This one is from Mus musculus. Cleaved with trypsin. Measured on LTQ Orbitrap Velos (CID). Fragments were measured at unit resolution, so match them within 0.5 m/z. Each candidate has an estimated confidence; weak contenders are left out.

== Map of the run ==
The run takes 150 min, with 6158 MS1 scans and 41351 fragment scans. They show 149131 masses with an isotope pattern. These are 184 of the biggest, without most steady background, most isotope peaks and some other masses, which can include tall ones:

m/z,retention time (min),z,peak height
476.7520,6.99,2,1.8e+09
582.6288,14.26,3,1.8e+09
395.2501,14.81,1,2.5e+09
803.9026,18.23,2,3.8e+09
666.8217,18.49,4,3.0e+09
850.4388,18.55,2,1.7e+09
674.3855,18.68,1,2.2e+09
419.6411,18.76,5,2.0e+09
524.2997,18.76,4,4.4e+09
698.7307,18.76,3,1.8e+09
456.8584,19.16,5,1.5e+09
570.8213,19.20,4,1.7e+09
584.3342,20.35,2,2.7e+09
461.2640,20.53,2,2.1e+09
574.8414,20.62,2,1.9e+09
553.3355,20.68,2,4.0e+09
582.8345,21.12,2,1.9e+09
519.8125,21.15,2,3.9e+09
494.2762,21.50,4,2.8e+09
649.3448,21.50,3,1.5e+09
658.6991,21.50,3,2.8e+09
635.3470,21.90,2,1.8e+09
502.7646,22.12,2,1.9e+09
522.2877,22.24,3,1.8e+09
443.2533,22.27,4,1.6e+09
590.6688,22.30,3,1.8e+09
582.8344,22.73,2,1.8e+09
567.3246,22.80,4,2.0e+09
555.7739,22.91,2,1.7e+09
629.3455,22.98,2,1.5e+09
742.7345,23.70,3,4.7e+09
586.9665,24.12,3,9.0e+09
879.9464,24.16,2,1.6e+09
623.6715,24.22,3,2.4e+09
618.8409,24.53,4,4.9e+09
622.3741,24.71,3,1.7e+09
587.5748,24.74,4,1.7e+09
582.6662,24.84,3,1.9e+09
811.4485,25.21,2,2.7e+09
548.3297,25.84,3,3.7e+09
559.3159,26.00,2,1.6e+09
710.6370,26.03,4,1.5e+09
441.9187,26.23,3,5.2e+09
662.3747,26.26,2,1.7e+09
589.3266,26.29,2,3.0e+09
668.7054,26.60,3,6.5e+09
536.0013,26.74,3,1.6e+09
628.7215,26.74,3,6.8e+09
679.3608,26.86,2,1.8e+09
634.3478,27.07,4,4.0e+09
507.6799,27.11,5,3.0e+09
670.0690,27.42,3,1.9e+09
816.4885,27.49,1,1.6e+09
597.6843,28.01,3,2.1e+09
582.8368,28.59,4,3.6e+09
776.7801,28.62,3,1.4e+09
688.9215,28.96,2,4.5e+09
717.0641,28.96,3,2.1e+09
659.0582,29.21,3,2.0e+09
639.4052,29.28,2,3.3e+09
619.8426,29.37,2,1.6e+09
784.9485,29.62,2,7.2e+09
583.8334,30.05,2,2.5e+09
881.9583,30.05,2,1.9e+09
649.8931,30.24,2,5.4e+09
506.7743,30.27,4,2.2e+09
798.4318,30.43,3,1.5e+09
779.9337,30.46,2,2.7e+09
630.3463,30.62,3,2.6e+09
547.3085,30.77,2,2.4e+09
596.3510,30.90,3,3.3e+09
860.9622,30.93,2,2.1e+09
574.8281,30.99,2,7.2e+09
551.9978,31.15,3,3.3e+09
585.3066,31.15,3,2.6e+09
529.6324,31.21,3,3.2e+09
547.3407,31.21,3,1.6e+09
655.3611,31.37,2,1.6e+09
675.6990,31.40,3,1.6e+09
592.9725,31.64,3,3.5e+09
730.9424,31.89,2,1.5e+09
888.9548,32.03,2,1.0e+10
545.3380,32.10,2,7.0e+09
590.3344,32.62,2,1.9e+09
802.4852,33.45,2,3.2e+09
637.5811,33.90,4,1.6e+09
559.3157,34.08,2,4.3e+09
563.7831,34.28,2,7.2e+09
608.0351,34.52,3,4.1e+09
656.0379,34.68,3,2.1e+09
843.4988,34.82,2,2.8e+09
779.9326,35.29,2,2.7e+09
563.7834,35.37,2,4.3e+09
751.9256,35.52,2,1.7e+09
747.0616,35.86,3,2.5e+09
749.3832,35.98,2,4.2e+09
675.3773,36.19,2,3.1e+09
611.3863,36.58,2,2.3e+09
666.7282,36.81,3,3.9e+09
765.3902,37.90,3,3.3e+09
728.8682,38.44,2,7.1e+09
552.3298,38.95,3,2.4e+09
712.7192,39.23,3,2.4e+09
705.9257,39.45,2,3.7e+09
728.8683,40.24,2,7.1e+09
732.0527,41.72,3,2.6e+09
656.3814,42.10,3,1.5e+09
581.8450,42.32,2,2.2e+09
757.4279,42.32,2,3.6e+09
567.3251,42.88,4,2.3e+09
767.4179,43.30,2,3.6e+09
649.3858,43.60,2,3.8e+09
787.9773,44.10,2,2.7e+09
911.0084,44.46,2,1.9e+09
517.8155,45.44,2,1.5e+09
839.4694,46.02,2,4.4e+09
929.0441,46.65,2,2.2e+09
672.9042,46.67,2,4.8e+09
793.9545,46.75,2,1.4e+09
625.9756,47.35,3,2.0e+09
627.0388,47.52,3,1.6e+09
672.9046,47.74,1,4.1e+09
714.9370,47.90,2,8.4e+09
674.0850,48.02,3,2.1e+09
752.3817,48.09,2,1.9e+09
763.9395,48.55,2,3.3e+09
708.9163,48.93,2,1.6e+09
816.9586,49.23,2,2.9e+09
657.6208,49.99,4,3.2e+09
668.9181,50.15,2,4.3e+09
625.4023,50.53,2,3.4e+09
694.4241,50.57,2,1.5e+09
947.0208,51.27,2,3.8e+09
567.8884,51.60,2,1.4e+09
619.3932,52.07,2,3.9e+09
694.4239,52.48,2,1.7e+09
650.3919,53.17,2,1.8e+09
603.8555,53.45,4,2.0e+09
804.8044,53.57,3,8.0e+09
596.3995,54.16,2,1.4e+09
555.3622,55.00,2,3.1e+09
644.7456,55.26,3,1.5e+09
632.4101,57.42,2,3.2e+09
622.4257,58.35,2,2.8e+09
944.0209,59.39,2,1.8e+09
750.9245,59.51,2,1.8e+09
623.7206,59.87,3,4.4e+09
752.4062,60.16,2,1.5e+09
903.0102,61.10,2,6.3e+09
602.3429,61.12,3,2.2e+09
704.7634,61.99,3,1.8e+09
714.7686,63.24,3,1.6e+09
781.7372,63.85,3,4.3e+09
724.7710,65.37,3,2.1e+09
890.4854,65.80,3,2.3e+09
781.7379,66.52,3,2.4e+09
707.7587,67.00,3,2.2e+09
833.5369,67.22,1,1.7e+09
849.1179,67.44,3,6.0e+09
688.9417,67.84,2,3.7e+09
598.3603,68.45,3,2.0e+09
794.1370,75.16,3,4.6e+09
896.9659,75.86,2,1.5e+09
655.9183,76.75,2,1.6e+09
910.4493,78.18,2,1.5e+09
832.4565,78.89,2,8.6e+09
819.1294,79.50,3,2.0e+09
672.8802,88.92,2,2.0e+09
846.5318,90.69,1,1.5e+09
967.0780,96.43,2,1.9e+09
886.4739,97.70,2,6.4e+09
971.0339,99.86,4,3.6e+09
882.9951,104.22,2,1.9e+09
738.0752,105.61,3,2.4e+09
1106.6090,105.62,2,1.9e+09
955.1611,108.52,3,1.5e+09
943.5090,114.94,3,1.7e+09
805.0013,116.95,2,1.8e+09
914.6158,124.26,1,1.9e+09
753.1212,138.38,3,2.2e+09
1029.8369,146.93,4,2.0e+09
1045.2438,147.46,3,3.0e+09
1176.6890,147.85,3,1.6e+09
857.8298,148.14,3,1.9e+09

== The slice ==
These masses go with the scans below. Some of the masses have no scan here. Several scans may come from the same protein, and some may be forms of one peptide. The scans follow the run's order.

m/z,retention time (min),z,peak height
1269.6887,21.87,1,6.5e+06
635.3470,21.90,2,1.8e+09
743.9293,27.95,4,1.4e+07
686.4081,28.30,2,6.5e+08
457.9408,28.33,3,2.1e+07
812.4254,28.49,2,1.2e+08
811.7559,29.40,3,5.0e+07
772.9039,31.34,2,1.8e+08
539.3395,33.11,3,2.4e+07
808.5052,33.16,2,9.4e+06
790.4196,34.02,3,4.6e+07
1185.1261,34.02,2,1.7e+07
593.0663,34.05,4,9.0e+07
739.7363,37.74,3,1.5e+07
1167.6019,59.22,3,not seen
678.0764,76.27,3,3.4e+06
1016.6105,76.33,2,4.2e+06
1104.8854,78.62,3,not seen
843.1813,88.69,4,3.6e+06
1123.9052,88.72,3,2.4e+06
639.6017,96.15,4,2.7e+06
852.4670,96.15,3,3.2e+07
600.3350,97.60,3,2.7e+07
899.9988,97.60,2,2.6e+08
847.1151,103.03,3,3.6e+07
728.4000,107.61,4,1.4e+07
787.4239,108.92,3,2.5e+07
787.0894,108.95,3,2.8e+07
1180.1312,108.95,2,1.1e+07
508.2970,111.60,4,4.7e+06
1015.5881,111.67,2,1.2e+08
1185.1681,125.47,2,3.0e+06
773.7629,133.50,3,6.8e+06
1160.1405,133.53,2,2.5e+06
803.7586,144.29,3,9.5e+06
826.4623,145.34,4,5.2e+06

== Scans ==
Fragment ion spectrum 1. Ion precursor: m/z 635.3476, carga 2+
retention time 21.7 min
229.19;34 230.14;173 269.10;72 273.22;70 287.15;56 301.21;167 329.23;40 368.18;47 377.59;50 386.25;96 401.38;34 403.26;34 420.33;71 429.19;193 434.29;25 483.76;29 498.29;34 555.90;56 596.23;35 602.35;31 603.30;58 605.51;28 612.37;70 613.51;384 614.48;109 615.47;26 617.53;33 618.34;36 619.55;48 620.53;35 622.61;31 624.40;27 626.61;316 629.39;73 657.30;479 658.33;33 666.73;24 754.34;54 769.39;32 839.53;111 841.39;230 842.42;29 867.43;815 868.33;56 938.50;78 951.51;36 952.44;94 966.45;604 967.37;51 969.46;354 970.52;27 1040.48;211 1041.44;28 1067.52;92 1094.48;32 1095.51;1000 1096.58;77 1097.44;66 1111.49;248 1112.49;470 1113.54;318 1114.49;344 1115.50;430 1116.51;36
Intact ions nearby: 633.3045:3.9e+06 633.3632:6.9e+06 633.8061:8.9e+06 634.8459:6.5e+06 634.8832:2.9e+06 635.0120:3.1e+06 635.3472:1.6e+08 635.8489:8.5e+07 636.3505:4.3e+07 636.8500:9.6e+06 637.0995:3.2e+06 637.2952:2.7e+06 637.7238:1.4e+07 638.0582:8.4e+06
Annotated peaks: 403.26 -> y3, 613.51 -> y5, 841.39 -> y6, 969.46 -> y7, 301.21 -> b1, 429.19 -> b2, 657.30 -> b3, 754.34 -> b4, 867.43 -> b5, 966.45 -> b6, 1095.51 -> b7, 287.15 -> y2-NH3, 386.25 -> y3-NH3, 498.29 -> y4-H2O, 596.23 -> y5-NH3, 951.51 -> y7-H2O, 952.44 -> y7-NH3, 273.22 -> a1, 401.38 -> a2, 629.39 -> a3, 839.53 -> a5, 938.50 -> a6, 1067.52 -> a7, 626.61 -> parent-H2O^2, 614.48 -> y5 13C, 658.33 -> b3 13C, 842.42 -> y6 13C, 868.33 -> b5 13C, 967.37 -> b6 13C, 970.52 -> y7 13C, 1096.58 -> b7 13C
First choice: [TMT6plex]-AQC[Nethylmaleimide]PIVER
Probability: 99%
Protein: Small ribosomal subunit protein uS7 (Rps5, P97461)

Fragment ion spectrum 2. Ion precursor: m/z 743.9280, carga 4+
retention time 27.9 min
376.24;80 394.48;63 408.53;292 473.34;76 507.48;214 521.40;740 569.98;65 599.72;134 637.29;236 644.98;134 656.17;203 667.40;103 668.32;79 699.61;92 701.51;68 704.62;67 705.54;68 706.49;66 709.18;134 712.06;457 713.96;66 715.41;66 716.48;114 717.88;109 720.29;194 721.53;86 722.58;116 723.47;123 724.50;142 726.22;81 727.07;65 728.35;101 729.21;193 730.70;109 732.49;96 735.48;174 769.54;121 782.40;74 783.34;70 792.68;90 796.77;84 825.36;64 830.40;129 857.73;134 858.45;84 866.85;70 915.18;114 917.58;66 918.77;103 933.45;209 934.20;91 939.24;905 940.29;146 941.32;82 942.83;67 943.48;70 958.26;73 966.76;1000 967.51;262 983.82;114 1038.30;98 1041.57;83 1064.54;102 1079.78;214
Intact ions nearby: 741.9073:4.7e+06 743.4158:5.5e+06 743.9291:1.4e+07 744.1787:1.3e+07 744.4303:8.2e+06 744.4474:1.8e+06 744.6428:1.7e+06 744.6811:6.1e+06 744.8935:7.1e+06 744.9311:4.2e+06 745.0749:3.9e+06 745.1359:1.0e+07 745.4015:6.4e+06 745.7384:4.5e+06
Annotated peaks: 376.24 -> y1, 667.40 -> y3, 1064.54 -> y7, 966.76 -> y12^2, 644.98 -> y12^3, 1079.78 -> y14^2, 701.51 -> b2, 408.53 -> b3^2, 1041.57 -> b5, 569.98 -> b6^2, 983.82 -> b11^2, 521.40 -> b5^2 or y2-H2O, 720.29 -> b8^2 or y14^3
First choice: [TMT6plex]-K[TMT6plex]NNPEPWNK[TMT6plex]LGPNEQYK[TMT6plex]
Probability: 99%
Protein: Cytochrome c oxidase subunit NDUFA4 (Ndufa4, Q62425)

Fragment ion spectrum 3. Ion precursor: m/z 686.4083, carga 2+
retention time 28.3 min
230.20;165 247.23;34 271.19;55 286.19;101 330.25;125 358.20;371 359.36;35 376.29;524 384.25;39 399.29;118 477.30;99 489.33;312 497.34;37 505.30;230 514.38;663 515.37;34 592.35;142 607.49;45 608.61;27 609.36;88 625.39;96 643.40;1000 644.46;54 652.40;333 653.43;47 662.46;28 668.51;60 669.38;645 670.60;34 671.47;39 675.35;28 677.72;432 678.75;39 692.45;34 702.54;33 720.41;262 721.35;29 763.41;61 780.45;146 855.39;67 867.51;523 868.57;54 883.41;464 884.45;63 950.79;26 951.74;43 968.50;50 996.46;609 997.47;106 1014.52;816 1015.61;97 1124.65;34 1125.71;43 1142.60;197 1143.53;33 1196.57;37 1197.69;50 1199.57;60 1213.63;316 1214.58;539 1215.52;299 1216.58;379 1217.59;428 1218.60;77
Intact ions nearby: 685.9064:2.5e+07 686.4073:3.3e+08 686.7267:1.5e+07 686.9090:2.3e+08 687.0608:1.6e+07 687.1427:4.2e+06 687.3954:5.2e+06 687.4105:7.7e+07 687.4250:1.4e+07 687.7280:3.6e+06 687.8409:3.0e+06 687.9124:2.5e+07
Annotated peaks: 376.29 -> y1, 489.33 -> y2, 652.40 -> y3, 780.45 -> y4, 867.51 -> y5, 1014.52 -> y6, 358.20 -> b1, 505.30 -> b2, 592.35 -> b3, 720.41 -> b4, 883.41 -> b5, 996.46 -> b6, 763.41 -> y4-NH3, 330.25 -> a1, 477.30 -> a2, 692.45 -> a4, 855.39 -> a5, 968.50 -> a6, 677.72 -> parent-H2O^2, 359.36 -> b1 13C, 653.43 -> y3 13C, 721.35 -> b4 13C, 868.57 -> y5 13C, 884.45 -> b5 13C, 997.47 -> b6 13C, 1015.61 -> y6 13C
First choice: [TMT6plex]-QFSQYIK[TMT6plex]
Probability: 99%
Protein: Large ribosomal subunit protein uL18 (Rpl5, P47962)

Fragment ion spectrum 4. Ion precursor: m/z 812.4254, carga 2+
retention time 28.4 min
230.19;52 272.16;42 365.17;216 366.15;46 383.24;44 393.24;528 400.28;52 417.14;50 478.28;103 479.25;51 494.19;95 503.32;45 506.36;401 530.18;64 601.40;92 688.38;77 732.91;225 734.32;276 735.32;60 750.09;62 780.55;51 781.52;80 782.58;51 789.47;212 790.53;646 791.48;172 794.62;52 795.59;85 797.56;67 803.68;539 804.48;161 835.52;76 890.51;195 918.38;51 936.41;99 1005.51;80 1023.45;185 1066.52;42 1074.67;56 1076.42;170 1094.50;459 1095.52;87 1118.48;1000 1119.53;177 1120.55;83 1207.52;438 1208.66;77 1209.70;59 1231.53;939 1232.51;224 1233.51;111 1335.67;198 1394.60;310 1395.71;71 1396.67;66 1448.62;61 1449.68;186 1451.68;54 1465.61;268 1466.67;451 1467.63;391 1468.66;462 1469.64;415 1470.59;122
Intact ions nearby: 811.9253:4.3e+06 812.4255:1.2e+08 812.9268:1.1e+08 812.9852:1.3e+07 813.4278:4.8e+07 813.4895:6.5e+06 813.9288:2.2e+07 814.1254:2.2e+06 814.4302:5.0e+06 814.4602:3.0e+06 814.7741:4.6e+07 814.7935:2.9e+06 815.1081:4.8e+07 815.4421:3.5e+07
Annotated peaks: 417.14 -> y3, 530.18 -> y4, 601.40 -> y5, 688.38 -> y6, 789.47 -> y7, 890.51 -> y8, 1118.48 -> y9, 1231.53 -> y10, 393.24 -> b1, 506.36 -> b2, 734.32 -> b3, 835.52 -> b4, 936.41 -> b5, 1023.45 -> b6, 1094.50 -> b7, 1207.52 -> b8, 1335.67 -> b9, 1449.68 -> b10, 272.16 -> y2-NH3, 400.28 -> y3-NH3, 918.38 -> b5-H2O, 1005.51 -> b6-H2O, 1076.42 -> b7-H2O, 365.17 -> a1, 478.28 -> a2, 1066.52 -> a7, 803.68 -> parent-H2O^2, 735.32 -> b3 13C, 1095.52 -> b7 13C, 1119.53 -> y9 13C, 1208.66 -> b8 13C, 1232.51 -> y10 13C
First choice: [TMT6plex]-YIC[Nethylmaleimide]TTSAIQNR
Probability: 99%
Protein: ATP-citrate synthase (Acly, Q91V92)

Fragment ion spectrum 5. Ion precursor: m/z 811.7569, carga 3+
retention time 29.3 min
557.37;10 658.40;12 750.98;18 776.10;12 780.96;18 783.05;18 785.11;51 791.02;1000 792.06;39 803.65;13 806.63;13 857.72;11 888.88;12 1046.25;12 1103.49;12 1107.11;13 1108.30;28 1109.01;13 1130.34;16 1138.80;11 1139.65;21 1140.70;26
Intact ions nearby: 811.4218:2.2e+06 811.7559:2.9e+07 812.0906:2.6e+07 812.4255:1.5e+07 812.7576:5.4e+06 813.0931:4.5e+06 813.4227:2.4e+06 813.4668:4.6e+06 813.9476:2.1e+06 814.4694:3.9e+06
Annotated peaks: 1139.65 -> y5-NH3
First choice: [TMT6plex]-NNVTPDM[Oxidation]MEEMYK[TMT6plex]K[TMT6plex]
Probability: 25%
Competing matches: [TMT6plex]-NNVTPDMM[Oxidation]EEMYK[TMT6plex]K[TMT6plex] [20%]; [TMT6plex]-NNVTPDMMEEM[Oxidation]YK[TMT6plex]K[TMT6plex] [10%]
Protein: Large ribosomal subunit protein uL18 (Rpl5, P47962), if the peptide is right

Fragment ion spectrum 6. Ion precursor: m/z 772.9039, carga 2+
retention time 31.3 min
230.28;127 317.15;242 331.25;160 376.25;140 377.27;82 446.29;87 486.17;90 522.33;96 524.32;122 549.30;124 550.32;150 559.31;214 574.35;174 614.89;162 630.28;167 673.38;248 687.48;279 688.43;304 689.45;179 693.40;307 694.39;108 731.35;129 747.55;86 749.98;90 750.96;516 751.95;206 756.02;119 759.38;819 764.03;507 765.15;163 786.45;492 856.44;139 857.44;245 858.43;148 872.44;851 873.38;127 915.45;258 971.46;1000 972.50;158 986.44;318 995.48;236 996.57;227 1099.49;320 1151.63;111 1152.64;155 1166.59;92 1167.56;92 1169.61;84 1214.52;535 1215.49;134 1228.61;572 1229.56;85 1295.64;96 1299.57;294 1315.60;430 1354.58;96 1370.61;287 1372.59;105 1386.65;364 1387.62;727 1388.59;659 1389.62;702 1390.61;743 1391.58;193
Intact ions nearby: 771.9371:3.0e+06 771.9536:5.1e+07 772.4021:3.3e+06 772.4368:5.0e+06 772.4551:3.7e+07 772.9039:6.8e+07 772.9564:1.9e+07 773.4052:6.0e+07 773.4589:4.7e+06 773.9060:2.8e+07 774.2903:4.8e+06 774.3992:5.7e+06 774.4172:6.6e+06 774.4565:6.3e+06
Annotated peaks: 317.15 -> y3, 446.29 -> y4, 574.35 -> y5, 673.38 -> y6, 786.45 -> y7, 915.45 -> y8, 986.44 -> y9, 1214.52 -> y10, 331.25 -> b1, 559.31 -> b2, 630.28 -> b3, 759.38 -> b4, 872.44 -> b5, 971.46 -> b6, 1099.49 -> b7, 1228.61 -> b8, 1299.57 -> b9, 1370.61 -> b10, 731.35 -> a4, 764.03 -> parent-H2O^2, 873.38 -> b5 13C, 972.50 -> b6 13C, 1215.49 -> y10 13C, 1229.56 -> b8 13C
First choice: [TMT6plex]-TC[Nethylmaleimide]AELVQEAAR
Probability: 99%
Protein: Deaminated glutathione amidase (Nit1, Q8VDK1)

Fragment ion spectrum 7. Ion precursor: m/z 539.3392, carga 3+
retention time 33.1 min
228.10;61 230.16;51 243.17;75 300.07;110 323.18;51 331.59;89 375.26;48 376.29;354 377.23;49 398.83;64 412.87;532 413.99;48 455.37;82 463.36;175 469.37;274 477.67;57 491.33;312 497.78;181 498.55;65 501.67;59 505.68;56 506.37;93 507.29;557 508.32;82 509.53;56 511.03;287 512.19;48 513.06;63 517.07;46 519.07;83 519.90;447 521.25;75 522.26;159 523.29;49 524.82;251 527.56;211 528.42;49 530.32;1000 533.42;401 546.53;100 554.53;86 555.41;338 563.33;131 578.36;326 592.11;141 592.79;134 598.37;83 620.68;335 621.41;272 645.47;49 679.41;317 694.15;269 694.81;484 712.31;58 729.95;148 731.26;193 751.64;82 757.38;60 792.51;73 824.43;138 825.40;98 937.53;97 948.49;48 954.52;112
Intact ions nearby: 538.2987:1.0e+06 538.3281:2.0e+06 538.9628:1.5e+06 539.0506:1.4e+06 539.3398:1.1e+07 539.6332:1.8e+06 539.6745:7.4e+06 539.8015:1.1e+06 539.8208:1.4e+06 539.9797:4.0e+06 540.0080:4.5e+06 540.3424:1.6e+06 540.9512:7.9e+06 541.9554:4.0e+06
Annotated peaks: 376.29 -> y1, 507.29 -> y2, 578.36 -> y3, 679.41 -> y4, 792.51 -> y5, 598.37 -> b3, 824.43 -> b5, 412.87 -> b5^2, 937.53 -> b6, 469.37 -> b6^2, 519.90 -> b7^2, 555.41 -> b8^2, 620.68 -> b9^2, 511.03 -> b7-H2O^2, 546.53 -> b8-H2O^2, 533.42 -> parent-H2O^3, 377.23 -> y1 13C, 508.32 -> y2 13C
First choice: [TMT6plex]-RIVPEITAMK[TMT6plex]
Probability: 99%
Protein: DNA topoisomerase 2-beta (Top2b, Q64511)

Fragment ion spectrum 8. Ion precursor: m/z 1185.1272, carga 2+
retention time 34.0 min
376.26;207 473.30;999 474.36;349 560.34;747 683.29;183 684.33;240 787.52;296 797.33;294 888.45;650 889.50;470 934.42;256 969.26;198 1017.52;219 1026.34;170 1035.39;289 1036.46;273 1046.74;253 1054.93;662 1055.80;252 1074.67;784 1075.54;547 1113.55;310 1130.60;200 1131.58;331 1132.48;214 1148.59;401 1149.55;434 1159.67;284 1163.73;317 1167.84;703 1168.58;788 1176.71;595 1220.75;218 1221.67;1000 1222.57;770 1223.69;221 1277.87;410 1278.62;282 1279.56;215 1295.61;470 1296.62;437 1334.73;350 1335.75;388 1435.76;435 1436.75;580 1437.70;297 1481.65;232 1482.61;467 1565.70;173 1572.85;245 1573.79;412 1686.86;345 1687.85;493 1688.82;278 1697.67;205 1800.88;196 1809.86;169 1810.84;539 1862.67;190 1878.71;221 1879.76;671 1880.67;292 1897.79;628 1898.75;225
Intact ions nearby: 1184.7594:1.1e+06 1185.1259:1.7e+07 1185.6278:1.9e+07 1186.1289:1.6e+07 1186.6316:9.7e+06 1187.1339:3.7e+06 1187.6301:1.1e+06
Annotated peaks: 376.26 -> y1, 473.30 -> y2, 560.34 -> y3, 787.52 -> y5, 888.45 -> y6, 1074.67 -> y7, 1221.67 -> y8, 1334.73 -> y9, 1435.76 -> y10, 1572.85 -> y11, 1686.86 -> y12, 969.26 -> y14^2, 1026.34 -> y16^2, 683.29 -> b7, 797.33 -> b8, 934.42 -> b9, 1035.39 -> b10, 1148.59 -> b11, 1295.61 -> b12, 1481.65 -> b13, 1809.86 -> b16, 1130.60 -> b11-H2O, 1278.62 -> b12-NH3, 1565.70 -> b14-NH3, 474.36 -> y2 13C, 889.50 -> y6 13C, 1075.54 -> y7 13C, 1222.57 -> y8 13C, 1279.56 -> b12-NH3 13C, 1296.62 -> b12 13C
First choice: FNGGGHINHTIFWTNLSPK[TMT6plex]
Probability: 99%
Protein: Superoxide dismutase [Mn], mitochondrial (Sod2, P09671)

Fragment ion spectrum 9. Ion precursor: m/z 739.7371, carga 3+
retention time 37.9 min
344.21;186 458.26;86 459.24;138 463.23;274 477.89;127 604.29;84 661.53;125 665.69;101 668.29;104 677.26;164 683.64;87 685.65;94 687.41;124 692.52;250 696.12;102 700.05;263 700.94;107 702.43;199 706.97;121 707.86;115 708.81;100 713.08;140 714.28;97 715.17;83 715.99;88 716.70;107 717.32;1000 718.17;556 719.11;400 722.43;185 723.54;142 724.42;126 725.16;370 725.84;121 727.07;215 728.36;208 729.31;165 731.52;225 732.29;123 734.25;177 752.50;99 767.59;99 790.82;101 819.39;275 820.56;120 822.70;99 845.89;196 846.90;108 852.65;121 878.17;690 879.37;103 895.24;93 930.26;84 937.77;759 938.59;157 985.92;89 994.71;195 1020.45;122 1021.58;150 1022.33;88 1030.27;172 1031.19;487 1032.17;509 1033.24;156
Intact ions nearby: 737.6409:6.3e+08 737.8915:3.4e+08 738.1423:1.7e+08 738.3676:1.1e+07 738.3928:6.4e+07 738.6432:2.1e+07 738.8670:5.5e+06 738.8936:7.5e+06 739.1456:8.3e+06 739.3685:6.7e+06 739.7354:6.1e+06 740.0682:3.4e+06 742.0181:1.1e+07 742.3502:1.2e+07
Annotated peaks: 463.23 -> y2, 722.43 -> y5, 819.39 -> y6, 752.50 -> y12^2, 937.77 -> y15^2, 344.21 -> b1, 700.05 -> b10^2, 878.17 -> b14^2
First choice: [TMT6plex]-NPSWGNMILRPGSDSK[TMT6plex]
Probability: 99%
Protein: Signal-transducing adaptor protein 1 (Stap1, Q9JM90)

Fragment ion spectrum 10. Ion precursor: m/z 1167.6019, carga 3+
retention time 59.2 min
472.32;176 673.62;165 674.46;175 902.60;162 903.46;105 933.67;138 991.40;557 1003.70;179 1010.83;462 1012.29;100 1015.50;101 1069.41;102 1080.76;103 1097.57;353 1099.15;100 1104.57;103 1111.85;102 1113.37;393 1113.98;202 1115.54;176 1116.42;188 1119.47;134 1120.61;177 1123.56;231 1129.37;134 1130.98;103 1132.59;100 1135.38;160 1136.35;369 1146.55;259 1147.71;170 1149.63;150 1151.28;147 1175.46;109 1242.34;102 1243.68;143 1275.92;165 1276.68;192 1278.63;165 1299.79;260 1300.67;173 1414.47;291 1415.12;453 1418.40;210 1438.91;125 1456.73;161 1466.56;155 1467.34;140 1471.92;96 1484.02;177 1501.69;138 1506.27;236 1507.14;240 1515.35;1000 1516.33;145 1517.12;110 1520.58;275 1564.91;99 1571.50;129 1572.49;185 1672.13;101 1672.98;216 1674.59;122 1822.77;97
Annotated peaks: 673.62 -> y4, 902.60 -> y6, 1146.55 -> y8, 1466.56 -> y22^2, 1571.50 -> y24^2, 472.32 -> b2, 933.67 -> b13^2, 991.40 -> b14^2, 1113.37 -> b16^2, 1242.34 -> b18^2, 1299.79 -> b19^2, 1414.47 -> b21^2, 1501.69 -> y11-H2O, 903.46 -> y6 13C, 1147.71 -> y8 13C
First choice: [TMT6plex]-ELPPPSEEIK[TMT6plex]TGEDEDEEDNDALLK[TMT6plex] at M+1
Probability: 50%
Competing matches: [TMT6plex]-ELPPPSEEIK[TMT6plex]TGEDEDEEDN[Deamidated]DALLK[TMT6plex] [25%]
Protein: THO complex subunit 1 (Thoc1, Q8R3N6), if the peptide is right

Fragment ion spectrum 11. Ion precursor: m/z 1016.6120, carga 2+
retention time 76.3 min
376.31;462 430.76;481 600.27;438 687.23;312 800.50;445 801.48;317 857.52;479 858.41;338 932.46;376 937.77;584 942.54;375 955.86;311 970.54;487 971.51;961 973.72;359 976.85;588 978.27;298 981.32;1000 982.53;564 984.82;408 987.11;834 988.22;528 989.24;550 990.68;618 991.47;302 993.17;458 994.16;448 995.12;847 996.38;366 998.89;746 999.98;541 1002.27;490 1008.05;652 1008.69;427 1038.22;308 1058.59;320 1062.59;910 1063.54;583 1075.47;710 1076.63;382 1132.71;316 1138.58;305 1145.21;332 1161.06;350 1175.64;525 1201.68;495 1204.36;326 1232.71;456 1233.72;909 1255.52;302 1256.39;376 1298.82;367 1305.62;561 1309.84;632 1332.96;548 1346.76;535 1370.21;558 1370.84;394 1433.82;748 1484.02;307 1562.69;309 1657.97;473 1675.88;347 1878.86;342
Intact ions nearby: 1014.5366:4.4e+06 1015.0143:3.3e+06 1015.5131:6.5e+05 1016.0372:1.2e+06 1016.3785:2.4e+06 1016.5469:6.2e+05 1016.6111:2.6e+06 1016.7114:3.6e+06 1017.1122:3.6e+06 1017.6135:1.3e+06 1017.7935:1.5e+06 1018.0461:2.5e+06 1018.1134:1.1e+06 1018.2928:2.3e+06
Annotated peaks: 376.31 -> y1, 1062.59 -> y8, 1175.64 -> y9, 1232.71 -> y10, 600.27 -> b3, 687.23 -> b4, 800.50 -> b5, 857.52 -> b6, 970.54 -> b7, 1298.82 -> b10, 858.41 -> b6 13C, 1063.54 -> y8 13C
First choice: [TMT6plex]-QLESLGISLQTSGIK[TMT6plex]
Probability: 90%
Protein: Kinesin family member 13B (Kif13b, A0A286YCV9)

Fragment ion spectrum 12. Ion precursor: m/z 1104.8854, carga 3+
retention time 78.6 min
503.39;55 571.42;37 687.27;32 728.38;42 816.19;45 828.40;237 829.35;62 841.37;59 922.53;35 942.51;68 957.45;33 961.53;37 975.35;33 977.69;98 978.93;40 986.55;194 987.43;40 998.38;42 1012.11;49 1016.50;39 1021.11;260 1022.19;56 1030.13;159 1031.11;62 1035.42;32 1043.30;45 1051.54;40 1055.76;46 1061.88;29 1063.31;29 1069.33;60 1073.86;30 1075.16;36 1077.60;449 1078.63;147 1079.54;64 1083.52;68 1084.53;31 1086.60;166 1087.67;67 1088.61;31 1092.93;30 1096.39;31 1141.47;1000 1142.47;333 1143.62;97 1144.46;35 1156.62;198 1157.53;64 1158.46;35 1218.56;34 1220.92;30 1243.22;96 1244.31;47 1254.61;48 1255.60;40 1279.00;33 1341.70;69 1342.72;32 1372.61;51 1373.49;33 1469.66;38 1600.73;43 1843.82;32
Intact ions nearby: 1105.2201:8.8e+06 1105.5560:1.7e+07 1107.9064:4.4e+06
Annotated peaks: 828.40 -> y7, 957.45 -> y8, 1141.47 -> y10, 571.42 -> y10^2, 1254.61 -> y11, 1341.70 -> y12, 1035.42 -> y18^2, 503.39 -> b3, 728.38 -> b5, 841.37 -> b6, 942.51 -> b7, 1156.62 -> b9, 1372.61 -> b11, 1600.73 -> b13, 1843.82 -> b15, 922.53 -> b15^2, 986.55 -> b16^2, 1030.13 -> b17^2, 1086.60 -> b18^2, 1243.22 -> b21^2, 977.69 -> b16-H2O^2, 1021.11 -> b17-H2O^2, 1077.60 -> b18-H2O^2, 829.35 -> y7 13C, 1142.47 -> y10 13C, 1157.53 -> b9 13C, 1255.60 -> y11 13C, 1342.72 -> y12 13C, 1373.49 -> b11 13C
First choice: [TMT6plex]-ATTPQLTDVSEDLDQQSLPSEPEEALNR
Probability: 99%
Protein: Reticulophagy regulator 2 (Retreg2, Q6NS82)

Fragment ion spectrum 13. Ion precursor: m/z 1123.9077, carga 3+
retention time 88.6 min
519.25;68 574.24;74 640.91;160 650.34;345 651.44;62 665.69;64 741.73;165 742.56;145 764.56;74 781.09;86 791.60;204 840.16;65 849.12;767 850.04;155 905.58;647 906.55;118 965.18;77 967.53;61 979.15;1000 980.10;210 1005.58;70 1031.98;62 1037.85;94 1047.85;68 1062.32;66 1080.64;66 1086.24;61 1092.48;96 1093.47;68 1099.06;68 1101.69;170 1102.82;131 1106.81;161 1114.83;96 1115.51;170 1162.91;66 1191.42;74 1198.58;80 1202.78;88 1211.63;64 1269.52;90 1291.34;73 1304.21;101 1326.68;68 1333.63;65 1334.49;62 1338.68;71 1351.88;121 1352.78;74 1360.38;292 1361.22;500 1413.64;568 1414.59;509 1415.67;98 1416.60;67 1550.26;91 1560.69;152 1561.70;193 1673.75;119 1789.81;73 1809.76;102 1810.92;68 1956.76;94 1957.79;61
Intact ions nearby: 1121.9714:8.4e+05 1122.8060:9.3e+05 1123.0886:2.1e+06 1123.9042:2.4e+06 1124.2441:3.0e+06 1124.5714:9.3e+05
Annotated peaks: 650.34 -> y6, 967.53 -> y9, 1413.64 -> y13, 1560.69 -> y14, 781.09 -> y14^2, 1673.75 -> y15, 519.25 -> b5^2, 640.91 -> b7^2, 741.73 -> b9^2, 791.60 -> b10^2, 849.12 -> b11^2, 1809.76 -> b12, 905.58 -> b12^2, 979.15 -> b13^2, 1360.38 -> b20^2, 1550.26 -> b24^2, 1211.63 -> y11-H2O, 651.44 -> y6 13C, 1414.59 -> y13 13C, 1810.92 -> b12 13C
First choice: [TMT6plex]-K[TMT6plex]TSFDQDSDVDIFPSDFTSEPPALPR
Probability: 90%
Protein: DNA topoisomerase 2-beta (Top2b, Q64511)

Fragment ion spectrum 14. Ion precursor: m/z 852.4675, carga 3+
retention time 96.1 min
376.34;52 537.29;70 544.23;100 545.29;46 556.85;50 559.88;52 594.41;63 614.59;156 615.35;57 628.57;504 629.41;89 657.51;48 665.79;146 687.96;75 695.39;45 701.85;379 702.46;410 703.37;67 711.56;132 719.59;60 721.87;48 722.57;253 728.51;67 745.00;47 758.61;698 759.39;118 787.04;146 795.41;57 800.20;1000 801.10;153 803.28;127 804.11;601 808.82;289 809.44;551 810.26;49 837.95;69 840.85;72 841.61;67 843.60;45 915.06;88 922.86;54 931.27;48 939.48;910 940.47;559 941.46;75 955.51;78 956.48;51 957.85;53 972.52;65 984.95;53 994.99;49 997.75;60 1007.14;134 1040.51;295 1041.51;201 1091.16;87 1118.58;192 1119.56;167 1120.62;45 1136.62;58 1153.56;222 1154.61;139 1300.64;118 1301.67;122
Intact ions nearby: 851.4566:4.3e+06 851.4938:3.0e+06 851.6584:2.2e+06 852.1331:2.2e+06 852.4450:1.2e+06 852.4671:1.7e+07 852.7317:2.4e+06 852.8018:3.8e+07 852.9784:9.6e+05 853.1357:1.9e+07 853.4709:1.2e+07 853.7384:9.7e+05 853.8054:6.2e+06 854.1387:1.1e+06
Annotated peaks: 376.34 -> y1, 594.41 -> y3, 695.39 -> y4, 939.48 -> y6, 1040.51 -> y7, 1153.56 -> y8, 1300.64 -> y9, 719.59 -> y10^2, 544.23 -> b3, 657.51 -> b4, 728.51 -> b5, 955.51 -> b7, 1118.58 -> b8, 628.57 -> b9^2, 701.85 -> b10^2, 758.61 -> b11^2, 808.82 -> b12^2, 1136.62 -> y8-NH3, 545.29 -> b3 13C, 940.47 -> y6 13C, 956.48 -> b7 13C, 1041.51 -> y7 13C, 1119.56 -> b8 13C, 1154.61 -> y8 13C, 1301.67 -> y9 13C
First choice: [TMT6plex]-AQDLALNYHFLTPFTSMK[TMT6plex]
Probability: 99%
Protein: Inter-alpha-trypsin inhibitor heavy chain H5 (Itih5, Q8BJD1)

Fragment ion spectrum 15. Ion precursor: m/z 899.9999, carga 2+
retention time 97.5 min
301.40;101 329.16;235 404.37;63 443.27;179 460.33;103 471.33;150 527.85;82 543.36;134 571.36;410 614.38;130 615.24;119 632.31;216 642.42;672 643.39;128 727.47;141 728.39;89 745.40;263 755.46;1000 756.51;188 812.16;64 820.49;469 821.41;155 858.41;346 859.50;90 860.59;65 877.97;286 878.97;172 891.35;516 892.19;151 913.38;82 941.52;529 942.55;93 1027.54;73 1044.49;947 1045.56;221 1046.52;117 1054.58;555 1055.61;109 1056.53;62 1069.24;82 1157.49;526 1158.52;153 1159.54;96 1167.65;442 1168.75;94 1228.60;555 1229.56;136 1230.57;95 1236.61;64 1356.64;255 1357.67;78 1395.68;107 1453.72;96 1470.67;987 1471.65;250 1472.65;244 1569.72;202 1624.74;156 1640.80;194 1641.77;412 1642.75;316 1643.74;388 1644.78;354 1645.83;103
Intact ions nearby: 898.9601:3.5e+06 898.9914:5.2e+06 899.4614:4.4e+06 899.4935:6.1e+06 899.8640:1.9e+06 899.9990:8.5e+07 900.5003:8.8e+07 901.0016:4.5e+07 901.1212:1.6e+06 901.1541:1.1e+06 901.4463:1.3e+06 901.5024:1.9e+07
Annotated peaks: 404.37 -> y4, 632.31 -> y5, 745.40 -> y6, 858.41 -> y7, 1044.49 -> y8, 1157.49 -> y9, 1228.60 -> y10, 1356.64 -> y11, 1470.67 -> y12, 329.16 -> b1, 443.27 -> b2, 571.36 -> b3, 642.42 -> b4, 755.46 -> b5, 941.52 -> b6, 1054.58 -> b7, 1167.65 -> b8, 1395.68 -> b9, 1624.74 -> b12, 1027.54 -> y8-NH3, 1453.72 -> y12-NH3, 543.36 -> a3, 614.38 -> a4, 727.47 -> a5, 891.35 -> parent-H2O^2, 643.39 -> b4 13C, 756.51 -> b5 13C, 859.50 -> y7 13C, 942.55 -> b6 13C, 1045.56 -> y8 13C, 1055.61 -> b7 13C, 1158.52 -> y9 13C, 1168.75 -> b8 13C, 1229.56 -> y10 13C, 1357.67 -> y11 13C, 1471.65 -> y12 13C
First choice: [TMT6plex]-VNQAIWLLC[Nethylmaleimide]TGAR
Probability: 99%
Protein: Small ribosomal subunit protein uS7 (Rps5, P97461)

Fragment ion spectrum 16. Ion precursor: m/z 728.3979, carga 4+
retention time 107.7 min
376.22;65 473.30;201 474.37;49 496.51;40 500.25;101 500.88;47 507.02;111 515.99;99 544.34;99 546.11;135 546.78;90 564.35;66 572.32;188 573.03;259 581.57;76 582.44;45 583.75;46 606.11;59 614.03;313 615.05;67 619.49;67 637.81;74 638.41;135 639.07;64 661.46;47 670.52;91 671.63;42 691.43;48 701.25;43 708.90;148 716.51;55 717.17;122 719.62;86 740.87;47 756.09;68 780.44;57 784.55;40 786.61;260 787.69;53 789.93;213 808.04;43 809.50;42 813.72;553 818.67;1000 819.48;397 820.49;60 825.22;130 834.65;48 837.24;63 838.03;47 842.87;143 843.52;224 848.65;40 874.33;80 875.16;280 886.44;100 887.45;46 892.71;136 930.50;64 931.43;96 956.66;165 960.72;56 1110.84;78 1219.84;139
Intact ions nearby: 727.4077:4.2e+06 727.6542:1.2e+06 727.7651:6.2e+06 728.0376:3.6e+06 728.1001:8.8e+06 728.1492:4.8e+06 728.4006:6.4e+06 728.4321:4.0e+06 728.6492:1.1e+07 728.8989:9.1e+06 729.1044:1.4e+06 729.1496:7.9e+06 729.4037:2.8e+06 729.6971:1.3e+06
Annotated peaks: 376.22 -> y1, 473.30 -> y2, 544.34 -> y3, 691.43 -> y4, 546.11 -> y7^2, 619.49 -> y8^2, 786.61 -> y11^2, 842.87 -> y12^2, 892.71 -> y13^2, 956.66 -> y14^2, 886.44 -> b6, 614.03 -> b9^2, 670.52 -> b10^2, 756.09 -> b12^2, 960.72 -> b15^2, 1219.84 -> b19^2, 474.37 -> y2 13C, 887.45 -> b6 13C
First choice: [TMT6plex]-EQNIGDIQVLNGYFVHYFAPK[TMT6plex]
Probability: 99%
Protein: Inter-alpha-trypsin inhibitor heavy chain H5 (Itih5, Q8BJD1)

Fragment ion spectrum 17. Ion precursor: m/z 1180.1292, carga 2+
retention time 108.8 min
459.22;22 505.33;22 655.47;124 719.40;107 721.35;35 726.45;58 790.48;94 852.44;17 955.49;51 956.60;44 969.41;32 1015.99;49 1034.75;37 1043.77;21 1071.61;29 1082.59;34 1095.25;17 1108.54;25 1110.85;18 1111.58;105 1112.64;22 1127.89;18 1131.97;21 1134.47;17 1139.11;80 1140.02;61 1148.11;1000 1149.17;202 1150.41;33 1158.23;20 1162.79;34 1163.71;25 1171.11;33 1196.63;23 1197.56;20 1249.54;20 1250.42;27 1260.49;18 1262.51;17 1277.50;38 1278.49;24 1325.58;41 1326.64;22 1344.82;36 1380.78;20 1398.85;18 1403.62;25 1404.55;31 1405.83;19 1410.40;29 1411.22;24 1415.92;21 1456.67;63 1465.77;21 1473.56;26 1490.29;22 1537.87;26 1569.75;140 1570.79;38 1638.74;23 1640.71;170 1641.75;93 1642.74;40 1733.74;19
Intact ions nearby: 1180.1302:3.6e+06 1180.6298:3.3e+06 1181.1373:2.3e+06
Annotated peaks: 719.40 -> y4, 790.48 -> y5, 1537.87 -> y11, 721.35 -> b5, 969.41 -> b7, 1082.59 -> b8, 1196.63 -> b9, 1325.58 -> b10, 1456.67 -> b11, 1569.75 -> b12, 1640.71 -> b13, 1171.11 -> parent-H2O^2, 1197.56 -> b9 13C, 1326.64 -> b10 13C, 1570.79 -> b12 13C, 1641.75 -> b13 13C
First choice: [TMT6plex]-AGFSETFLNEMIAPVM[Oxidation]K[TMT6plex]
Probability: 99%
Protein: Prenylcysteine oxidase 1 (Pcyox1, Q9CQF9)

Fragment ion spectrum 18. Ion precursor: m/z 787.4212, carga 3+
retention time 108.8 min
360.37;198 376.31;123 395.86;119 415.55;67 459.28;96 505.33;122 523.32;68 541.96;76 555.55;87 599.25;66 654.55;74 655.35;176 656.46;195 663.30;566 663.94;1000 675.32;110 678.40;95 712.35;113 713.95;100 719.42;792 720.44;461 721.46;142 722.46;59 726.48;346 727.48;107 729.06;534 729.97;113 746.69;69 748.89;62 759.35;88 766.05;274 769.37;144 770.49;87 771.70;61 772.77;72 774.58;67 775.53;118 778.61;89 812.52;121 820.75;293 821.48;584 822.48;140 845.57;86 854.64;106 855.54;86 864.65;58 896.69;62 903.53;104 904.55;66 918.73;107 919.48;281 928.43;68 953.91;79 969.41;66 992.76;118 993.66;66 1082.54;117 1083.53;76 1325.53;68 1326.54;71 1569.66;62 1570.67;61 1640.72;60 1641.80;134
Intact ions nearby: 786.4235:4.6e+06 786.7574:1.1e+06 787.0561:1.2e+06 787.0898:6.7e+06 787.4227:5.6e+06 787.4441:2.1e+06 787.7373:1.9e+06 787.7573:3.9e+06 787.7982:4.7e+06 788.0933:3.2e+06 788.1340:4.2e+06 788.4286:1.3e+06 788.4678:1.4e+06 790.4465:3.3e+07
Relative to scan 17, this peptide measures about 1.00 Da heavier. Recurring here: scan 17's b7, b8 and y4.
Annotated peaks: 376.31 -> y1, 523.32 -> y2, 719.42 -> y4, 360.37 -> y4^2, 395.86 -> y5^2, 903.53 -> y6, 820.75 -> y12^2, 928.43 -> y14^2, 505.33 -> b3, 969.41 -> b7, 1082.54 -> b8, 541.96 -> b8^2, 599.25 -> b9^2, 1326.54 -> b10, 663.94 -> b10^2, 729.06 -> b11^2, 1641.80 -> b13, 821.48 -> b13^2, 812.52 -> b13-H2O^2, 919.48 -> b15^2 or y14-H2O^2, 720.44 -> y4 13C, 904.55 -> y6 13C, 1083.53 -> b8 13C
First choice: [TMT6plex]-AGFSETFLN[Deamidated]EMIAPVM[Oxidation]K[TMT6plex]
Probability: 85%
Competing matches: [TMT6plex]-AGFSETFLNEMIAPVM[Oxidation]K[TMT6plex] at M+1 [10%]
Protein: Prenylcysteine oxidase 1 (Pcyox1, Q9CQF9)

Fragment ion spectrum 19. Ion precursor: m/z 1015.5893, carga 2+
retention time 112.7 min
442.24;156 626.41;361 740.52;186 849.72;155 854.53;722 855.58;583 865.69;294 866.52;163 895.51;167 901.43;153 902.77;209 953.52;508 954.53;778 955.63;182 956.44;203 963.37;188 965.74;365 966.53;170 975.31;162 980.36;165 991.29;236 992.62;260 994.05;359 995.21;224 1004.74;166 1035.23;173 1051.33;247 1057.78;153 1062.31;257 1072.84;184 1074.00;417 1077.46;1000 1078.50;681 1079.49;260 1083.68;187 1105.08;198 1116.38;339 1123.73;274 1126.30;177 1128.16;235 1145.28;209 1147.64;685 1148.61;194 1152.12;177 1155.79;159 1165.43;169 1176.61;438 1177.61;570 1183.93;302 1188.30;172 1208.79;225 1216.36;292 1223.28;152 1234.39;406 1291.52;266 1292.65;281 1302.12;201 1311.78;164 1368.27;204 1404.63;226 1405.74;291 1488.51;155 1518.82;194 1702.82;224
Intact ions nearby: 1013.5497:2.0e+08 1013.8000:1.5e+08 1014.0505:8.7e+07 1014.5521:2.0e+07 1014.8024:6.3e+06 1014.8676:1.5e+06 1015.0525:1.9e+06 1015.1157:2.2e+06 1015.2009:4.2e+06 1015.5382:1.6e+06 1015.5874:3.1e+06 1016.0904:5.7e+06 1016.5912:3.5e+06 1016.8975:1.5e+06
Annotated peaks: 980.36 -> y6, 1077.46 -> y7, 1176.61 -> y8, 1291.52 -> y9, 1404.63 -> y10, 442.24 -> b2, 626.41 -> b4, 854.53 -> b6, 953.52 -> b7, 963.37 -> y6-NH3, 1147.64 -> b9-H2O, 1078.50 -> y7 13C, 1148.61 -> b9-H2O 13C
First choice: [TMT6plex]-VLALLDVPDMTQEK[TMT6plex]
Probability: 99%
Protein: Golgi-resident adenosine 3',5'-bisphosphate 3'-phosphatase (Bpnt2, Q80V26)

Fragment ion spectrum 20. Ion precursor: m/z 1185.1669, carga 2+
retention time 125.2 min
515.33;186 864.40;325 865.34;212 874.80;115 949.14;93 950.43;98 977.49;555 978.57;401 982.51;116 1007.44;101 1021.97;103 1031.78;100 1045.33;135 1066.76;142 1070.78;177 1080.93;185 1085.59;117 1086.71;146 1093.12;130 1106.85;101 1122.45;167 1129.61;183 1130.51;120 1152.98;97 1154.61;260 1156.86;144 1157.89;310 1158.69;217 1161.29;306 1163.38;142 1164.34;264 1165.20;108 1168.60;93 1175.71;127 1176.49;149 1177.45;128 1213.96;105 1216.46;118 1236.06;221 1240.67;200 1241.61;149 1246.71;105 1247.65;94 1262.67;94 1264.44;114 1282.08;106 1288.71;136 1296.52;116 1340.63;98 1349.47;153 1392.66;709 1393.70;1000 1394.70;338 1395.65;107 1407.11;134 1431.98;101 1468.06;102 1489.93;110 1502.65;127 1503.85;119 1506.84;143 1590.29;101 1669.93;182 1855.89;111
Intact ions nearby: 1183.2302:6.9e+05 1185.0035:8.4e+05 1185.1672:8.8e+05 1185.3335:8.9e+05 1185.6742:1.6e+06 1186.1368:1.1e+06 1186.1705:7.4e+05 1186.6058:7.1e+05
Annotated peaks: 1392.66 -> y10, 515.33 -> b3, 864.40 -> b6, 977.49 -> b7, 865.34 -> b6 13C, 978.57 -> b7 13C
First choice: [TMT6plex]-LGDSVYLPPEAFTFNIK[TMT6plex]
Probability: 60%
Protein: DNA (cytosine-5)-methyltransferase 1 (Dnmt1, P13864), if the peptide is right

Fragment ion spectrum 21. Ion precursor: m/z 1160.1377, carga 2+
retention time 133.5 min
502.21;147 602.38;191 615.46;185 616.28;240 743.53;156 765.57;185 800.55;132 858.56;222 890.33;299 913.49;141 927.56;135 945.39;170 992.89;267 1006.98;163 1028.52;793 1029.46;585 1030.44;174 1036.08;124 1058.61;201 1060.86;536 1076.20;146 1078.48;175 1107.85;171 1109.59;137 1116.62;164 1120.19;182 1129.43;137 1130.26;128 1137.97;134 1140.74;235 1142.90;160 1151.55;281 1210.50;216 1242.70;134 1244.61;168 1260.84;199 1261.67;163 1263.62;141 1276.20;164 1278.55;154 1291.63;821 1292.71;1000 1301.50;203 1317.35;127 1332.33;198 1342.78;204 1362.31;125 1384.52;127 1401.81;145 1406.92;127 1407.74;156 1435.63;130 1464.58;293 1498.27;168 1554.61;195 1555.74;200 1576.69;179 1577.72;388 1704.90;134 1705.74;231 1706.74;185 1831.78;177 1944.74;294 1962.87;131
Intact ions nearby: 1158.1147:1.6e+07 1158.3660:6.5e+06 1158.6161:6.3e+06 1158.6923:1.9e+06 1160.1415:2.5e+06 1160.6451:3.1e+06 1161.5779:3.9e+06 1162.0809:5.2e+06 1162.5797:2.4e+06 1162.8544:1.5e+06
Annotated peaks: 602.38 -> y3, 765.57 -> y4, 1291.63 -> y8, 1576.69 -> y11, 1704.90 -> y13, 502.21 -> b3, 615.46 -> b4, 913.49 -> b8, 1028.52 -> b9, 1554.61 -> b13, 1244.61 -> b11-H2O, 1407.74 -> b12-H2O, 1029.46 -> b9 13C, 1555.74 -> b13 13C
First choice: [TMT6plex]-QSGLGAGLDSFYEYLLK[TMT6plex]
Probability: 99%
Protein: ER degradation-enhancing alpha-mannosidase-like protein 1 (Edem1, Q925U4)

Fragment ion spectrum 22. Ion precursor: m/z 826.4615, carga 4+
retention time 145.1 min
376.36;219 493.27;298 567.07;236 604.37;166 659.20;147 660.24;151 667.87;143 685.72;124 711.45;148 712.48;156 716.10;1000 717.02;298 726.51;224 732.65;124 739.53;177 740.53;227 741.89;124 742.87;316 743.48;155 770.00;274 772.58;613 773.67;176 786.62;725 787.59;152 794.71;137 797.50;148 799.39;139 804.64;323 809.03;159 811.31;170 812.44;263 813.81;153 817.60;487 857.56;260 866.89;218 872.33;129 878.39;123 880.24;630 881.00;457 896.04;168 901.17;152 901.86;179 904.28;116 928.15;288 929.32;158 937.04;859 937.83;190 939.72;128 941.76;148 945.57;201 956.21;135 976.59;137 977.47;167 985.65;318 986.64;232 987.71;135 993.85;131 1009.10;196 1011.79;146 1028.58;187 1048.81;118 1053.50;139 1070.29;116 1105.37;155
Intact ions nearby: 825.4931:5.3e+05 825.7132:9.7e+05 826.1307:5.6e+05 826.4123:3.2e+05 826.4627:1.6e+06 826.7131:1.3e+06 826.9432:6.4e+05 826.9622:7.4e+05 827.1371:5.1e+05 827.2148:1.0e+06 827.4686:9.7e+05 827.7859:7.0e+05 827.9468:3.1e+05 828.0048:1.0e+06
Annotated peaks: 376.36 -> y1, 977.47 -> y4, 742.87 -> y8^2, 786.62 -> y9^2, 880.24 -> y11^2, 937.04 -> y12^2, 993.85 -> y13^2, 985.65 -> b7, 716.10 -> b11^2, 772.58 -> b12^2, 1048.81 -> b17^2 or y14-H2O^2, 986.64 -> b7 13C
First choice: [TMT6plex]-VYVPALIFGQLLTSSNYDDDEK[TMT6plex]K[TMT6plex]
Probability: 99%
Protein: DNA topoisomerase 2-beta (Top2b, Q64511)

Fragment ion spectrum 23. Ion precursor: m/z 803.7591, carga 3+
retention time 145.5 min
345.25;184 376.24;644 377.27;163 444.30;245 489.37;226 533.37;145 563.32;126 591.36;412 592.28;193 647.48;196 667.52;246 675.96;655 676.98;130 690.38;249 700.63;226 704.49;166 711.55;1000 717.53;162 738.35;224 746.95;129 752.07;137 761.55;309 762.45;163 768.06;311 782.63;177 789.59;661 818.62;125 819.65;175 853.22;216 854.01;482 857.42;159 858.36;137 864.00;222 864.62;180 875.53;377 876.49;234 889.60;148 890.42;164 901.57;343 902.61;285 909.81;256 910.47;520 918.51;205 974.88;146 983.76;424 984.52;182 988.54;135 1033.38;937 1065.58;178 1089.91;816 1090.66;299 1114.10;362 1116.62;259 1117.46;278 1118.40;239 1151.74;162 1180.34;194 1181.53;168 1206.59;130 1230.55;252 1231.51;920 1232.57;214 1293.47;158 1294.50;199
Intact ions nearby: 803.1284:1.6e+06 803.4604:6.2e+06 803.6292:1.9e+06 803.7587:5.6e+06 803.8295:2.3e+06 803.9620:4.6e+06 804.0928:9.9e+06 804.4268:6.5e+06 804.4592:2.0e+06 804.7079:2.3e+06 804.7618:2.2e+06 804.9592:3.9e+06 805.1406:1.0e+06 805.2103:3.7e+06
Annotated peaks: 345.25 -> y3, 444.30 -> y4, 591.36 -> y5, 704.49 -> y6, 761.55 -> y7, 875.53 -> y8, 988.54 -> y9, 1116.62 -> y11, 1065.58 -> b7, 1293.47 -> b9, 675.96 -> b10^2, 711.55 -> b11^2, 768.06 -> b12^2, 983.76 -> b16^2, 1033.38 -> b17^2, 1089.91 -> b18^2, 592.28 -> y5 13C, 762.45 -> y7 13C, 876.49 -> y8 13C
First choice: [TMT6plex]-EEADEYVDIGALNGIFVLGR
Probability: 90%
Protein: ATP-citrate synthase (Acly, Q91V92)

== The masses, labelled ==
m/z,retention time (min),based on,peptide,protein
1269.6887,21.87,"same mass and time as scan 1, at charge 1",[TMT6plex]-AQC[Nethylmaleimide]PIVER,Rps5
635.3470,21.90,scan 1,[TMT6plex]-AQC[Nethylmaleimide]PIVER,Rps5
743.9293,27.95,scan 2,[TMT6plex]-K[TMT6plex]NNPEPWNK[TMT6plex]LGPNEQYK[TMT6plex],Ndufa4
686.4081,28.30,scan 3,[TMT6plex]-QFSQYIK[TMT6plex],Rpl5
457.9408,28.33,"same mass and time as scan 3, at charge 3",[TMT6plex]-QFSQYIK[TMT6plex],Rpl5
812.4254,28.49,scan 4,[TMT6plex]-YIC[Nethylmaleimide]TTSAIQNR,Acly
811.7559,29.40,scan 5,[TMT6plex]-NNVTPDM[Oxidation]MEEMYK[TMT6plex]K[TMT6plex] (only a guess),"Rpl5, if the peptide is right"
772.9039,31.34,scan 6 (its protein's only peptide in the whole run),[TMT6plex]-TC[Nethylmaleimide]AELVQEAAR,Nit1 (rests on one peptide)
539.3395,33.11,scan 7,[TMT6plex]-RIVPEITAMK[TMT6plex],Top2b
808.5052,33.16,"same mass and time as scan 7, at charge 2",[TMT6plex]-RIVPEITAMK[TMT6plex],Top2b
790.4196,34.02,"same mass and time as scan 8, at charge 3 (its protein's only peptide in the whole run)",FNGGGHINHTIFWTNLSPK[TMT6plex],Sod2 (rests on one peptide)
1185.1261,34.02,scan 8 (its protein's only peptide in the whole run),FNGGGHINHTIFWTNLSPK[TMT6plex],Sod2 (rests on one peptide)
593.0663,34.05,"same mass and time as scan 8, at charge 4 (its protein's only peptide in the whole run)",FNGGGHINHTIFWTNLSPK[TMT6plex],Sod2 (rests on one peptide)
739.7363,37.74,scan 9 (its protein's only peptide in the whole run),[TMT6plex]-NPSWGNMILRPGSDSK[TMT6plex],Stap1 (rests on one peptide)
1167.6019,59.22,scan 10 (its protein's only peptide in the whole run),[TMT6plex]-ELPPPSEEIK[TMT6plex]TGEDEDEEDNDALLK[TMT6plex] at M+1 (uncertain),"Thoc1, if the peptide is right (rests on one peptide)"
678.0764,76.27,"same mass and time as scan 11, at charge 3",[TMT6plex]-QLESLGISLQTSGIK[TMT6plex],Kif13b
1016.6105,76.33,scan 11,[TMT6plex]-QLESLGISLQTSGIK[TMT6plex],Kif13b
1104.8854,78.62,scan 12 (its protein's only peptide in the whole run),[TMT6plex]-ATTPQLTDVSEDLDQQSLPSEPEEALNR,Retreg2 (rests on one peptide)
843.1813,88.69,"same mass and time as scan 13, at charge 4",[TMT6plex]-K[TMT6plex]TSFDQDSDVDIFPSDFTSEPPALPR,Top2b
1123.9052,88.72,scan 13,[TMT6plex]-K[TMT6plex]TSFDQDSDVDIFPSDFTSEPPALPR,Top2b
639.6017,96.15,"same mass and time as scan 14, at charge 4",[TMT6plex]-AQDLALNYHFLTPFTSMK[TMT6plex],Itih5
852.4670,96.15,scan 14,[TMT6plex]-AQDLALNYHFLTPFTSMK[TMT6plex],Itih5
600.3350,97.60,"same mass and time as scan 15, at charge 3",[TMT6plex]-VNQAIWLLC[Nethylmaleimide]TGAR,Rps5
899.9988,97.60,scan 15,[TMT6plex]-VNQAIWLLC[Nethylmaleimide]TGAR,Rps5
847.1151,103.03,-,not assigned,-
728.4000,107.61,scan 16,[TMT6plex]-EQNIGDIQVLNGYFVHYFAPK[TMT6plex],Itih5
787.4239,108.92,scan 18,[TMT6plex]-AGFSETFLN[Deamidated]EMIAPVM[Oxidation]K[TMT6plex],Pcyox1
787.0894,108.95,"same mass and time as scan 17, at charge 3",[TMT6plex]-AGFSETFLNEMIAPVM[Oxidation]K[TMT6plex],Pcyox1
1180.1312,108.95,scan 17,[TMT6plex]-AGFSETFLNEMIAPVM[Oxidation]K[TMT6plex],Pcyox1
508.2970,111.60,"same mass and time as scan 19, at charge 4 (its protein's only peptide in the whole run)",[TMT6plex]-VLALLDVPDMTQEK[TMT6plex],Bpnt2 (rests on one peptide)
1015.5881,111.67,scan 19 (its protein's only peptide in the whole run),[TMT6plex]-VLALLDVPDMTQEK[TMT6plex],Bpnt2 (rests on one peptide)
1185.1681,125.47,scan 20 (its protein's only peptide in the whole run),[TMT6plex]-LGDSVYLPPEAFTFNIK[TMT6plex] (uncertain),"Dnmt1, if the peptide is right (rests on one peptide)"
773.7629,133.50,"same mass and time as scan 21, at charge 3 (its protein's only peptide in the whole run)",[TMT6plex]-QSGLGAGLDSFYEYLLK[TMT6plex],Edem1 (rests on one peptide)
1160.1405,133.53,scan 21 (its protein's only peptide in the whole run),[TMT6plex]-QSGLGAGLDSFYEYLLK[TMT6plex],Edem1 (rests on one peptide)
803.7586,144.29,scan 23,[TMT6plex]-EEADEYVDIGALNGIFVLGR,Acly
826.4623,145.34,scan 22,[TMT6plex]-VYVPALIFGQLLTSSNYDDDEK[TMT6plex]K[TMT6plex],Top2b

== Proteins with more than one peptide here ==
- Scans 1 and 15: 2 peptides of Small ribosomal subunit protein uS7 (Rps5, P97461). These scans cover residues 64-71 and 147-159 of its 204 residues.
- Scans 4 and 23: 2 peptides of ATP-citrate synthase (Acly, Q91V92). These scans cover residues 18-28 and 1036-1055 of its 1091 residues.
- Scans 7, 13 and 22: 3 peptides of DNA topoisomerase 2-beta (Top2b, Q64511). These scans cover residues 144-166, 1229-1238 and 1561-1586 of its 1612 residues.
- Scans 14 and 16: 2 peptides of Inter-alpha-trypsin inhibitor heavy chain H5 (Itih5, Q8BJD1). These scans cover residues 267-287 and 605-622 of its 952 residues.